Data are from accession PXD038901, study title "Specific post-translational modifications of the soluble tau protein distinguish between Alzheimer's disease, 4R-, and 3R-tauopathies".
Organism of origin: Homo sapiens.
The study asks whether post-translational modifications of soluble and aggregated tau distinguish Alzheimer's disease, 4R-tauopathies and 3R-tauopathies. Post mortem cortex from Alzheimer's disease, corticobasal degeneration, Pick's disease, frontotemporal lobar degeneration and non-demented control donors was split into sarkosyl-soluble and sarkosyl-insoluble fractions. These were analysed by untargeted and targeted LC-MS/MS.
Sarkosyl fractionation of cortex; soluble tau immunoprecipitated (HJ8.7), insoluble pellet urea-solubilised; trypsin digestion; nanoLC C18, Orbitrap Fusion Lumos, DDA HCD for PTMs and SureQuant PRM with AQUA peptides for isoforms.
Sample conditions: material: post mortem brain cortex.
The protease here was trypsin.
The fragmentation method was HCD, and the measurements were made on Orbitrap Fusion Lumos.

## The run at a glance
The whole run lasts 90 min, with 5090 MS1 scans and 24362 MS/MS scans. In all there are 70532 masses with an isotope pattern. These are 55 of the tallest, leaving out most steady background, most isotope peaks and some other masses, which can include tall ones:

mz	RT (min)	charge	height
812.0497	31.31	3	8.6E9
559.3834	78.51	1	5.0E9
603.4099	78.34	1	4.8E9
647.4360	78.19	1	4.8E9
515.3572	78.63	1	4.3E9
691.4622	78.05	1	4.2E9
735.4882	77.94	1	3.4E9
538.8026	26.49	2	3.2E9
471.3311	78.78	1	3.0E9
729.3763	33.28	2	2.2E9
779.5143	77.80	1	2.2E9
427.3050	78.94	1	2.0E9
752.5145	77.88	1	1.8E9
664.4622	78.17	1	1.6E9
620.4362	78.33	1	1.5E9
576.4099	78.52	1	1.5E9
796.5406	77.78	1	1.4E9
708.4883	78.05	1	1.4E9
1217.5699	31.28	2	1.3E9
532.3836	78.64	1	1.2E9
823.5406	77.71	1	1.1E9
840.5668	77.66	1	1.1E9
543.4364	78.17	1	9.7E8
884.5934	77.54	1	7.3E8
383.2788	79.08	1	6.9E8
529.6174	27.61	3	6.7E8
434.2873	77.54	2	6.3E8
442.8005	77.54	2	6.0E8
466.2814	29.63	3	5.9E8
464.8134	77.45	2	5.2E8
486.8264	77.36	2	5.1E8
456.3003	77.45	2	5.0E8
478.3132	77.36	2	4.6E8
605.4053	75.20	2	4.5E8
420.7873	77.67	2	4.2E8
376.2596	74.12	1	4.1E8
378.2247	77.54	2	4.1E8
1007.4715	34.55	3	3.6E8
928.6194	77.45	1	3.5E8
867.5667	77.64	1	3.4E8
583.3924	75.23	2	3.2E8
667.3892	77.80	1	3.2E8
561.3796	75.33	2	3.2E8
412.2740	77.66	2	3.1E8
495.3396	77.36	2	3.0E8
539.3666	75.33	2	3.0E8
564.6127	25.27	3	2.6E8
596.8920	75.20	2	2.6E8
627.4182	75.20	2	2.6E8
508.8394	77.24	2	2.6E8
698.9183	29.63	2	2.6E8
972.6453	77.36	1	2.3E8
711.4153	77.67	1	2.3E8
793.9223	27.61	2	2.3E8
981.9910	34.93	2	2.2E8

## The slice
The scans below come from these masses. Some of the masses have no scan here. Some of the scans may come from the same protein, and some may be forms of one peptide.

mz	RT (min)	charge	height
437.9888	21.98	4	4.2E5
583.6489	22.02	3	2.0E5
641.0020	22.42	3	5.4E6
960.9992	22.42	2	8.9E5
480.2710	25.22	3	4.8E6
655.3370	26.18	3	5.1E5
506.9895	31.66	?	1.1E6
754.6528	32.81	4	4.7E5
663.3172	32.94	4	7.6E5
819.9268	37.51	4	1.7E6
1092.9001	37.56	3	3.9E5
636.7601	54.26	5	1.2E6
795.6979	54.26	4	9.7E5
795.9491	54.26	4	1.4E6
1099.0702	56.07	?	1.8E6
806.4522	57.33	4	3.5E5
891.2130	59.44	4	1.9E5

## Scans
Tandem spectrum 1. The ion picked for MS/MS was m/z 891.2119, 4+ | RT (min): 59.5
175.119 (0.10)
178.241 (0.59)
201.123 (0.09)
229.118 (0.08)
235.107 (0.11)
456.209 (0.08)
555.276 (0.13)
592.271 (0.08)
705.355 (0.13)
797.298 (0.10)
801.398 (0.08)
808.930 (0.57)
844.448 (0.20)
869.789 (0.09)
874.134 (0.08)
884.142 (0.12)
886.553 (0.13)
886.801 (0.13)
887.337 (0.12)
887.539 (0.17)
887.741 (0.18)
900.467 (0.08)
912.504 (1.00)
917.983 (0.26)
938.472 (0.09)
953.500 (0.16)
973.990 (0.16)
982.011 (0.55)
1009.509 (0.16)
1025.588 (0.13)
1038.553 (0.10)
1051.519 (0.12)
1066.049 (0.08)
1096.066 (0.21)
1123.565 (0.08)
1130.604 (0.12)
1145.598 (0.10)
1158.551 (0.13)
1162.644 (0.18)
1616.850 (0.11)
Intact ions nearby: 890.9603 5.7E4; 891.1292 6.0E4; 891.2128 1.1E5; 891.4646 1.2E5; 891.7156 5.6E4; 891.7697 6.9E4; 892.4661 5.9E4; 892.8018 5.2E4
Sequence: unknown
A peptide near this m/z would explain some peaks: AAETTVVEVEEIVDIGAFAPEDIHIPQIYVHR (4+), giving y1 175.119, b8 801.398, b9 900.467, y7 912.504, y8 1025.588, b11 1158.551, y9 1162.644, y13 1616.850

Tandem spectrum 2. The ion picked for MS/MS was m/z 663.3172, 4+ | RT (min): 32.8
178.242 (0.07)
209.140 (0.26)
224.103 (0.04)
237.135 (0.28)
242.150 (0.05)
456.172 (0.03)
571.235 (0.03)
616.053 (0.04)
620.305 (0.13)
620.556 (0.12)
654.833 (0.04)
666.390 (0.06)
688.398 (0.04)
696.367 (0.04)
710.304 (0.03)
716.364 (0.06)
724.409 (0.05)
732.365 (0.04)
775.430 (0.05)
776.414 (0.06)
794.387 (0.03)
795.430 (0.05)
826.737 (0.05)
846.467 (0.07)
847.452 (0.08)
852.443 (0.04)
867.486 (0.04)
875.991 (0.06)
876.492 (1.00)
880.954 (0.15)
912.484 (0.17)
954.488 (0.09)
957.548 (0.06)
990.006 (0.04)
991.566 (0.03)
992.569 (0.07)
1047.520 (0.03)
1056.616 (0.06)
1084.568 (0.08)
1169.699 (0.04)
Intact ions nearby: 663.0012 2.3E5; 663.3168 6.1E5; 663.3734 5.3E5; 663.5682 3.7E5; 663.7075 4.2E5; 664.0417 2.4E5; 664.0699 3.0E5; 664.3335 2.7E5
Sequence: DGPGETDAFGN(+0.98)SEGKELVASGENKIK (45%); DGPGETDAFGNSEGKELVASGEN(+0.98)KIK (10%)
Too few site-determining ions to place the modification firmly.
Source protein: Glutaminase kidney isoform, mitochondrial (GLS, O94925), if the peptide is right
Explained peaks under the best match:
688.398: y6
775.430: y7 +S
846.467: y8 +A
852.443: y16^2
880.954: y17^2 +G
954.488: y18^2 +F
990.006: y19^2 +A
1047.520: y20^2 +D
732.365: y21^3 +T
794.387: y23^3 +GE
826.737: y24^3 +P
620.305: y24^4
456.172: b5
620.556: y24^4 isotope

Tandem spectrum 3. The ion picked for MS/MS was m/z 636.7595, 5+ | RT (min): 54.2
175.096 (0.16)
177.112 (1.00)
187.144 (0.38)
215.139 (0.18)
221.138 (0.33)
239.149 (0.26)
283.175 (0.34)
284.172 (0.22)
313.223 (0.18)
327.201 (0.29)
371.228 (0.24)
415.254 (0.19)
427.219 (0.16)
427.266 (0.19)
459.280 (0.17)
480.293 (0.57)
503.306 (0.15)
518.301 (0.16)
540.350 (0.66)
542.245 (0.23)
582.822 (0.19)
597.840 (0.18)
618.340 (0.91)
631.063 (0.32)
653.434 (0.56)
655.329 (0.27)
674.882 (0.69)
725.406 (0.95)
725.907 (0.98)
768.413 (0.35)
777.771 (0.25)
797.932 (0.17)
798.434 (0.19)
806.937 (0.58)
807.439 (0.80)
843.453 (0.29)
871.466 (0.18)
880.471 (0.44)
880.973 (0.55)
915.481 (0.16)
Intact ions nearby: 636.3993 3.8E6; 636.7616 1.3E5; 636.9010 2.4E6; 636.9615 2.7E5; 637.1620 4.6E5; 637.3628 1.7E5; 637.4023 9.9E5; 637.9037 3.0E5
Sequence: IKQGLLPSLEDLLFYTIAEGQEKIPVHK (90%)
Source protein: Glutaminase kidney isoform, mitochondrial (GLS, O94925)
Explained peaks:
284.172: y2 +HK
480.293: y4 +PV
518.301: y9^2
582.822: y10^2 +E
618.340: y11^2 +A
674.882: y12^2 +I
725.406: y13^2 +T
806.937: y14^2 +Y
880.471: y15^2 +F
427.266: b4
540.350: b5 +L
653.434: b6 +L
597.840: b11^2
797.932: y14-H2O^2
871.466: y15-H2O^2
177.112: b3-NH3^2
187.144: TI-CO internal
215.139: TI internal
371.228: EKI internal
427.219: PSLE internal
542.245: PSLED internal
655.329: PSLEDL internal
725.907: y13^2 isotope
798.434: y14-H2O^2 isotope
807.439: y14^2 isotope
880.973: y15^2 isotope

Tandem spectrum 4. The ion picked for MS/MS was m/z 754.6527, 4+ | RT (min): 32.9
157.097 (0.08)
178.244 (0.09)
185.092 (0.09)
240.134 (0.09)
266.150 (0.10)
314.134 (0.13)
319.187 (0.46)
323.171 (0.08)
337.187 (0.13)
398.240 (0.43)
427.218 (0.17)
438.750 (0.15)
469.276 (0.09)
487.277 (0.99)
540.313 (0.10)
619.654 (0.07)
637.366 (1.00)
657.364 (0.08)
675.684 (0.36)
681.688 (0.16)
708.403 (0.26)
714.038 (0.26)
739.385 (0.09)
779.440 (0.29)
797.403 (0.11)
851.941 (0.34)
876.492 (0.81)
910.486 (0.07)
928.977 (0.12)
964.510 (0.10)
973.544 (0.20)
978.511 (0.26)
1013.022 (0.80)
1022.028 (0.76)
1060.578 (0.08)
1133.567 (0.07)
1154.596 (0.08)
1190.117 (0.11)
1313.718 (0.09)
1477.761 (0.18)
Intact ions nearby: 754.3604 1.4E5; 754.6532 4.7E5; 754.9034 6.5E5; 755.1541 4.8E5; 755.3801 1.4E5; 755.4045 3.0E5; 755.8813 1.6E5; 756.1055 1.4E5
Sequence: PSEILQELGKGSTHPQPGVSPPAAPAAPGPK (99%)
Source protein: Glutaminase kidney isoform, mitochondrial (GLS, O94925)
Explained peaks:
398.240: y4
469.276: y5 +A
637.366: y7 +PA
319.187: y7^2
708.403: y8 +A
779.440: y9 +A
876.492: y10 +P
438.750: y10^2
973.544: y11 +P
487.277: y11^2
1060.578: y12 +S
1313.718: y15 +PGV
657.364: y15^2
185.092: b2 +PS
314.134: b3 +E
427.218: b4 +I
797.403: b7 +LQE
910.486: b8 +L
1477.761: b14
739.385: b14^2
851.941: b16^2 +PQ
928.977: b18^2 +PG
619.654: b18^3
978.511: b19^2 +V
1022.028: b20^2 +S
681.688: b20^3
714.038: b21^3 +P
1154.596: b23^2 +PA
1190.117: b24^2 +A
1013.022: b20-H2O^2
157.097: a2
240.134: PAA internal
266.150: PPA internal
323.171: PQP internal
337.187: PPAA internal

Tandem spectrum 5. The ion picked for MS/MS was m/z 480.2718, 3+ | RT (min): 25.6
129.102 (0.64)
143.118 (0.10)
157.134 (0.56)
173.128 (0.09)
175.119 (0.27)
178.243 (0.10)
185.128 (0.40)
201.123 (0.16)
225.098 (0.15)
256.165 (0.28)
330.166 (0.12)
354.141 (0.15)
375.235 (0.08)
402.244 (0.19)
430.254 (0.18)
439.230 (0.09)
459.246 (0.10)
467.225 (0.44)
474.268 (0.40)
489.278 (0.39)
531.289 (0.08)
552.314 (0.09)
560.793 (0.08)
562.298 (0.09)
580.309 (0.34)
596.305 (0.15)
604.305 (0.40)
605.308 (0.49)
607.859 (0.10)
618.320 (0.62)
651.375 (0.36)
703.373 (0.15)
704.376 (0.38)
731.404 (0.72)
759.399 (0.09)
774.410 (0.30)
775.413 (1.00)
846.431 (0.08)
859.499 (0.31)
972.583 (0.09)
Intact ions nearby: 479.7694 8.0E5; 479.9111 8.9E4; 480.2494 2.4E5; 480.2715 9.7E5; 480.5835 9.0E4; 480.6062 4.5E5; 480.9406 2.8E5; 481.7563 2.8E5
Sequence: HSEIIKLENSIR (99%)
Source protein: Syntaxin-1A (STX1A, Q16623)
Explained peaks:
175.119: y1 +R
375.235: y3 +SI
489.278: y4 +N
618.320: y5 +E
731.404: y6 +L
859.499: y7 +K
430.254: y7^2
972.583: y8 +I
607.859: y10^2 +EI
651.375: y11^2 +S
225.098: b2 +HS
354.141: b3 +E
467.225: b4 +I
580.309: b5 +I
562.298: b5-H2O
402.244: b7-H2O^2
439.230: a4
552.314: a5
474.268: precursor-H2O^3
173.128: SI-CO internal
201.123: SI internal
330.166: SEI internal
Further peaks fit a co-eluting peptide: ALAVSDLNR (2+), giving b2 185.128, b3 256.165, y5 604.305, y6 703.373, y7 774.410

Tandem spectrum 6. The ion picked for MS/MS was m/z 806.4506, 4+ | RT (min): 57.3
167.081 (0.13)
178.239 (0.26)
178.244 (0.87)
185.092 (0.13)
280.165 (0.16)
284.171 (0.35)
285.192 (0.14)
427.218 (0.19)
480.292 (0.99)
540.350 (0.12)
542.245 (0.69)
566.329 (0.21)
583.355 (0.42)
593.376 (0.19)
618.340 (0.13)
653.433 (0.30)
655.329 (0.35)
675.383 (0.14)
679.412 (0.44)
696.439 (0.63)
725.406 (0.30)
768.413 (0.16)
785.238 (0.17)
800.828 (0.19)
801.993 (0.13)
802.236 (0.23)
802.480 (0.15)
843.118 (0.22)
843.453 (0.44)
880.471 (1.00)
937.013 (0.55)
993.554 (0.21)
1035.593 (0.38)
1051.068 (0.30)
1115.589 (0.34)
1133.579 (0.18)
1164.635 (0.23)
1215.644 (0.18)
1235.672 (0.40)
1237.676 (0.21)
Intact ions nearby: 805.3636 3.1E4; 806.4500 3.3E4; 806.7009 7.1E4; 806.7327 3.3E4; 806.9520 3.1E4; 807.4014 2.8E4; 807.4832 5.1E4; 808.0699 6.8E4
Relative to scan 3, the neutral mass is about 43.01 Da heavier. Recurring here: scan 3's y2, y4, y11^2, y13^2 and y15^2. Moved by the same mass: that scan's b5 to 583.355, b6 to 696.439.
Sequence: (+43.01)-IKQGLLPSLEDLLFYTIAEGQEKIPVHK (75%); IK(+43.01)QGLLPSLEDLLFYTIAEGQEKIPVHK (5%)
Too few site-determining ions to place the modification firmly.
Source protein: Glutaminase kidney isoform, mitochondrial (GLS, O94925)
Explained peaks under the best match:
284.171: y2 +HK
480.292: y4 +PV
593.376: y5 +I
1035.593: y9
1164.635: y10 +E
1235.672: y11 +A
618.340: y11^2
725.406: y13^2 +TI
880.471: y15^2 +FY
937.013: y16^2 +L
993.554: y17^2 +L
1051.068: y18^2 +D
1115.589: y19^2 +E
1215.644: y21^2 +SL
843.118: y22^3 +P
285.192: b2 +(+43.01)-IK
583.355: b5 +QGL
696.439: b6 +L
1237.676: b11
566.329: b5-NH3
679.412: b6-NH3
167.081: PS-H2O internal
185.092: PS internal
427.218: PSLE internal
542.245: PSLED internal
655.329: PSLEDL internal
843.453: y22^3 isotope

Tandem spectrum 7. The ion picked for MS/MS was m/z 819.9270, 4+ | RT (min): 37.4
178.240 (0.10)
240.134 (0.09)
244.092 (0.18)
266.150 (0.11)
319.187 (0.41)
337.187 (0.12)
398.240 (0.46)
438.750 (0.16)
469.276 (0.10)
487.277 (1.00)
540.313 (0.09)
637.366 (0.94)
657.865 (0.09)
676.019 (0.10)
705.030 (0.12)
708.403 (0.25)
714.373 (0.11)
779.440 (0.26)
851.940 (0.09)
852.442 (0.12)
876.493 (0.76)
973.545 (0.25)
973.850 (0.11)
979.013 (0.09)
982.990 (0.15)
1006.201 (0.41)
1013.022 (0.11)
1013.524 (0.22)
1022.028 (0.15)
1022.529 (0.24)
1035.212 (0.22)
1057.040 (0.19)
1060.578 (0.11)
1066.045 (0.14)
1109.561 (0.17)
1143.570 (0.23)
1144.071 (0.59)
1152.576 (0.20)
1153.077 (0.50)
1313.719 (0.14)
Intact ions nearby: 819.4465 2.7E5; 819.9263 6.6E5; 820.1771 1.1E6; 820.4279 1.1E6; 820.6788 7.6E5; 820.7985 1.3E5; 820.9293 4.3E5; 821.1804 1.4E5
Relative to scan 4, this peptide measures about 261.10 Da heavier. Shared peaks include scan 4's y8, y9, y10, y10^2, y11, y11^2, y12 and y15. Moved by the same mass, divided by the ion's charge: scan 4's b20^2 to 1152.576 (b23^2 here).
Sequence: SSSPSEILQELGKGSTHPQPGVSPPAAPAAPGPK (90%)
Source protein: Glutaminase kidney isoform, mitochondrial (GLS, O94925)
Explained peaks:
398.240: y4
469.276: y5 +A
540.313: y6 +A
637.366: y7 +P
319.187: y7^2
708.403: y8 +A
779.440: y9 +A
876.493: y10 +P
438.750: y10^2
973.545: y11 +P
487.277: y11^2
1060.578: y12 +S
1313.719: y15 +PGV
1152.576: b23^2
244.092: b3-H2O
1143.570: b23-H2O^2
1144.071: b23-NH3^2
240.134: PAA internal
266.150: PPA internal
337.187: PPAA internal
1153.077: b23^2 isotope

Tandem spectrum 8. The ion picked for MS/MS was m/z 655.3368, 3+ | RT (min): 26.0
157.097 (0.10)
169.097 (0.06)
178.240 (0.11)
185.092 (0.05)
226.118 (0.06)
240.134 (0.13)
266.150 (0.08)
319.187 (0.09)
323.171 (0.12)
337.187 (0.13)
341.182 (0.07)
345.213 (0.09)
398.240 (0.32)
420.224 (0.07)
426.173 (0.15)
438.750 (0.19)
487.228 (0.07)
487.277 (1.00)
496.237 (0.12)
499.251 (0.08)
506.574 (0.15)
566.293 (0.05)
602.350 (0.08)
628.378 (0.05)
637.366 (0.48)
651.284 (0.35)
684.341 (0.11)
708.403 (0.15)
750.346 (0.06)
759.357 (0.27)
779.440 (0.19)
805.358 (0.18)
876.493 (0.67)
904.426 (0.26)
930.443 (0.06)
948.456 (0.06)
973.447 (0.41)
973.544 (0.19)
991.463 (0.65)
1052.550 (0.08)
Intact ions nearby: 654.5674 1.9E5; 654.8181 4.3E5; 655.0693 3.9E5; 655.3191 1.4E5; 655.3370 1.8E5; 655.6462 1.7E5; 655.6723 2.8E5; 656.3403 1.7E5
Against scan 4, the neutral mass is about 1051.59 Da lighter. Recurring here: that scan's y7, y7^2, y8, y9, y10, y10^2, y11 and y11^2. Moved by the same mass, divided by the ion's charge: that scan's b14 to 426.173 (b4 here), b20^2 to 496.237 (b10^2 here).
Sequence: (+43.01)-GSTHPQPGVSPPAAPAAPGPK (55%)
Source protein: Glutaminase kidney isoform, mitochondrial (GLS, O94925), if the peptide is right
Explained peaks:
398.240: y4
637.366: y7 +PAA
319.187: y7^2
708.403: y8 +A
779.440: y9 +A
876.493: y10 +P
438.750: y10^2
973.544: y11 +P
487.277: y11^2
426.173: b4
651.284: b6 +PQ
805.358: b8 +PG
904.426: b9 +V
991.463: b10 +S
496.237: b10^2
973.447: b10-H2O
487.228: b10-H2O^2
157.097: GV internal
169.097: PA internal
185.092: SP internal
226.118: PQ internal
240.134: PAA internal
266.150: PPA internal
323.171: PQP internal
337.187: PPAA internal
341.182: PGVS internal
566.293: PQPGVS internal

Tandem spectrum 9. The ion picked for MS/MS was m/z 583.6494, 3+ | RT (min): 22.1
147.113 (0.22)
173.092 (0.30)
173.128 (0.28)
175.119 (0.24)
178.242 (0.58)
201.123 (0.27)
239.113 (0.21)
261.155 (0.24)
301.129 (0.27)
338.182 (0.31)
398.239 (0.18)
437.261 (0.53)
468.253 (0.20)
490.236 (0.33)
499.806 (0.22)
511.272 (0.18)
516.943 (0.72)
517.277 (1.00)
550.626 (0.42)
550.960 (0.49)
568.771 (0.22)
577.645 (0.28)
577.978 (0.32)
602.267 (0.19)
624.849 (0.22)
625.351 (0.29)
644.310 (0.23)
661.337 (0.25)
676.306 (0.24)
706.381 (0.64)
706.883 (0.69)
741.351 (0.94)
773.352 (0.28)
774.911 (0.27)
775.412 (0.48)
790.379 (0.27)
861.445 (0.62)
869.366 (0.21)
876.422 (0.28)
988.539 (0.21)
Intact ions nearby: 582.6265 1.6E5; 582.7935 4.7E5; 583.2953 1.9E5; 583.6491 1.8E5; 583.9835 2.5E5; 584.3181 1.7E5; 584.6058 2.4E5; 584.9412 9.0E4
Sequence: VTHYFIDLNKKENK (99%)
Source protein: Phytanoyl-CoA hydroxylase-interacting protein (PHYHIP, Q92561)
Explained peaks:
147.113: y1 +K
261.155: y2 +N
437.261: y7^2
988.539: y8 +D
624.849: y10^2 +FI
706.381: y11^2 +Y
774.911: y12^2 +H
516.943: y12^3
550.626: y13^3 +T
201.123: b2 +VT
338.182: b3 +H
876.422: b7
173.128: a2
577.645: precursor-H2O^3
577.978: precursor-NH3^3
517.277: y12^3 isotope
550.960: y13^3 isotope
625.351: y10^2 isotope
706.883: y11^2 isotope
775.412: y12^2 isotope

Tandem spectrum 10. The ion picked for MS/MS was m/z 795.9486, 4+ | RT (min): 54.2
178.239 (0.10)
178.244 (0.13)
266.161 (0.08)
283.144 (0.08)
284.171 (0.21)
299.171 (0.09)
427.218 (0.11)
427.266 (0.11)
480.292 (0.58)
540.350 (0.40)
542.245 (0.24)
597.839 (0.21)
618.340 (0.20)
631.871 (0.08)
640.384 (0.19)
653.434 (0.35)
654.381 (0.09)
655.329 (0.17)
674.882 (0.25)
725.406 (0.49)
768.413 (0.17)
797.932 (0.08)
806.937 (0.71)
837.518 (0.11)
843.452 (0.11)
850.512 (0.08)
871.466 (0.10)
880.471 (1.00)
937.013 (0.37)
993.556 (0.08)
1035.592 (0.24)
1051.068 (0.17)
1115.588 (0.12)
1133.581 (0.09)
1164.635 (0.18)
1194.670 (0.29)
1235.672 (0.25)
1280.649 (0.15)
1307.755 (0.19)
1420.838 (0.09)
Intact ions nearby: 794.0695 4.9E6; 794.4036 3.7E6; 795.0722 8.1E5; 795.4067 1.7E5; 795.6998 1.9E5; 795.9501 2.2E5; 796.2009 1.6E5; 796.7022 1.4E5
Sequence: IKQGLLPSLEDLLFYTIAEGQEKIPVHK as its M+1 isotope (99%)
Source protein: Glutaminase kidney isoform, mitochondrial (GLS, O94925)
Explained peaks:
284.171: y2 +HK
480.292: y4 +PV
850.512: y7 +EKI
1035.592: y9 +GQ
1164.635: y10 +E
1235.672: y11 +A
618.340: y11^2
674.882: y12^2 +I
725.406: y13^2 +T
806.937: y14^2 +Y
880.471: y15^2 +F
937.013: y16^2 +L
993.556: y17^2 +L
1051.068: y18^2 +D
1115.588: y19^2 +E
427.266: b4
540.350: b5 +L
653.434: b6 +L
837.518: b8 +PS
1194.670: b11 +LED
597.839: b11^2
1307.755: b12 +L
654.381: b12^2
1420.838: b13 +L
266.161: y2-H2O
797.932: y14-H2O^2
871.466: y15-H2O^2
299.171: QGL internal
427.218: PSLE internal
542.245: PSLED internal
655.329: PSLEDL internal

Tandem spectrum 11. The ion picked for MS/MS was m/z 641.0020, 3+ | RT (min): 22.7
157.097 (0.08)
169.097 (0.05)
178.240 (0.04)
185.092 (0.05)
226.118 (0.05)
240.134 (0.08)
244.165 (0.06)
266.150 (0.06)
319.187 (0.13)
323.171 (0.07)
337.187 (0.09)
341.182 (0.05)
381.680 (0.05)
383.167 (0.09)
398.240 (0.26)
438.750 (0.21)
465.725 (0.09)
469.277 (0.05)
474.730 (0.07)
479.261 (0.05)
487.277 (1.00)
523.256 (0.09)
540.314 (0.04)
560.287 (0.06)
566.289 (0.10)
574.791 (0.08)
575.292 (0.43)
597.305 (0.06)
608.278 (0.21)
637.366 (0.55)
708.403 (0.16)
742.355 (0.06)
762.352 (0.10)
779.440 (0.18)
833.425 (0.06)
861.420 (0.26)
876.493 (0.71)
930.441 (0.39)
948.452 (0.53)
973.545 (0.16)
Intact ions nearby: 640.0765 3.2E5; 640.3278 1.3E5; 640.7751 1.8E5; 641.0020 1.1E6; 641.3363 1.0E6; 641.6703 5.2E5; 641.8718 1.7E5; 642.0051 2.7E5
Relative to scan 4, the neutral mass is about 1094.60 Da lighter. The peaks in common include scan 4's y7, y7^2, y8, y9, y10, y10^2, y11 and y11^2. Moved by the same mass, divided by the ion's charge: that scan's b14 to 383.167 (b4 here), b18^2 to 381.680 (b8^2 here), b20^2 to 474.730 (b10^2 here).
Sequence: GSTHPQPGVSPPAAPAAPGPK (99%)
Source protein: Glutaminase kidney isoform, mitochondrial (GLS, O94925)
Explained peaks:
244.165: y2 +PK
398.240: y4 +PG
469.277: y5 +A
540.314: y6 +A
637.366: y7 +P
319.187: y7^2
708.403: y8 +A
779.440: y9 +A
876.493: y10 +P
438.750: y10^2
973.545: y11 +P
487.277: y11^2
383.167: b4
608.278: b6 +PQ
762.352: b8 +PG
381.680: b8^2
861.420: b9 +V
948.452: b10 +S
474.730: b10^2
523.256: b11^2 +P
930.441: b10-H2O
465.725: b10-H2O^2
833.425: a9
157.097: GV internal
169.097: PA internal
185.092: SP internal
226.118: PQ internal
240.134: PAA internal
266.150: PPA internal
323.171: PQP internal
337.187: PPAA internal
341.182: PGVS internal
479.261: PQPGV internal
566.289: PQPGVS internal

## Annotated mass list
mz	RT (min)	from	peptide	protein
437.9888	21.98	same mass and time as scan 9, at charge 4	VTHYFIDLNKKENK	PHYHIP
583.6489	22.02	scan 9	VTHYFIDLNKKENK	PHYHIP
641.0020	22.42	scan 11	GSTHPQPGVSPPAAPAAPGPK	GLS
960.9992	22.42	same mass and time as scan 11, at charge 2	GSTHPQPGVSPPAAPAAPGPK	GLS
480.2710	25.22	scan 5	HSEIIKLENSIR	STX1A
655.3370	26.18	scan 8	(+43.01)-GSTHPQPGVSPPAAPAAPGPK (uncertain)	GLS, if the peptide is right
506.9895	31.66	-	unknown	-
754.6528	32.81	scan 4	PSEILQELGKGSTHPQPGVSPPAAPAAPGPK	GLS
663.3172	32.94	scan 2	DGPGETDAFGN(+0.98)SEGKELVASGENKIK (only a guess)	GLS, if the peptide is right
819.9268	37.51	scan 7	SSSPSEILQELGKGSTHPQPGVSPPAAPAAPGPK	GLS
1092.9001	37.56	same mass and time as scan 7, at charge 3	SSSPSEILQELGKGSTHPQPGVSPPAAPAAPGPK	GLS
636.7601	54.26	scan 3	IKQGLLPSLEDLLFYTIAEGQEKIPVHK	GLS
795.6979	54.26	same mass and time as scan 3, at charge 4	IKQGLLPSLEDLLFYTIAEGQEKIPVHK	GLS
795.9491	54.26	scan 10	IKQGLLPSLEDLLFYTIAEGQEKIPVHK as its M+1 isotope	GLS
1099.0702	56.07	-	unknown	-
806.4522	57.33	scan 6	(+43.01)-IKQGLLPSLEDLLFYTIAEGQEKIPVHK (site uncertain)	GLS
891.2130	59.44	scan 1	unknown	-

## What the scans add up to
- Scans 3, 4, 6, 7, 10 and 11: 4 peptides of Glutaminase kidney isoform, mitochondrial (GLS, O94925). These scans cover residues 73-106 and 131-158 of its 669 residues. Scans 2 and 8 may belong here too.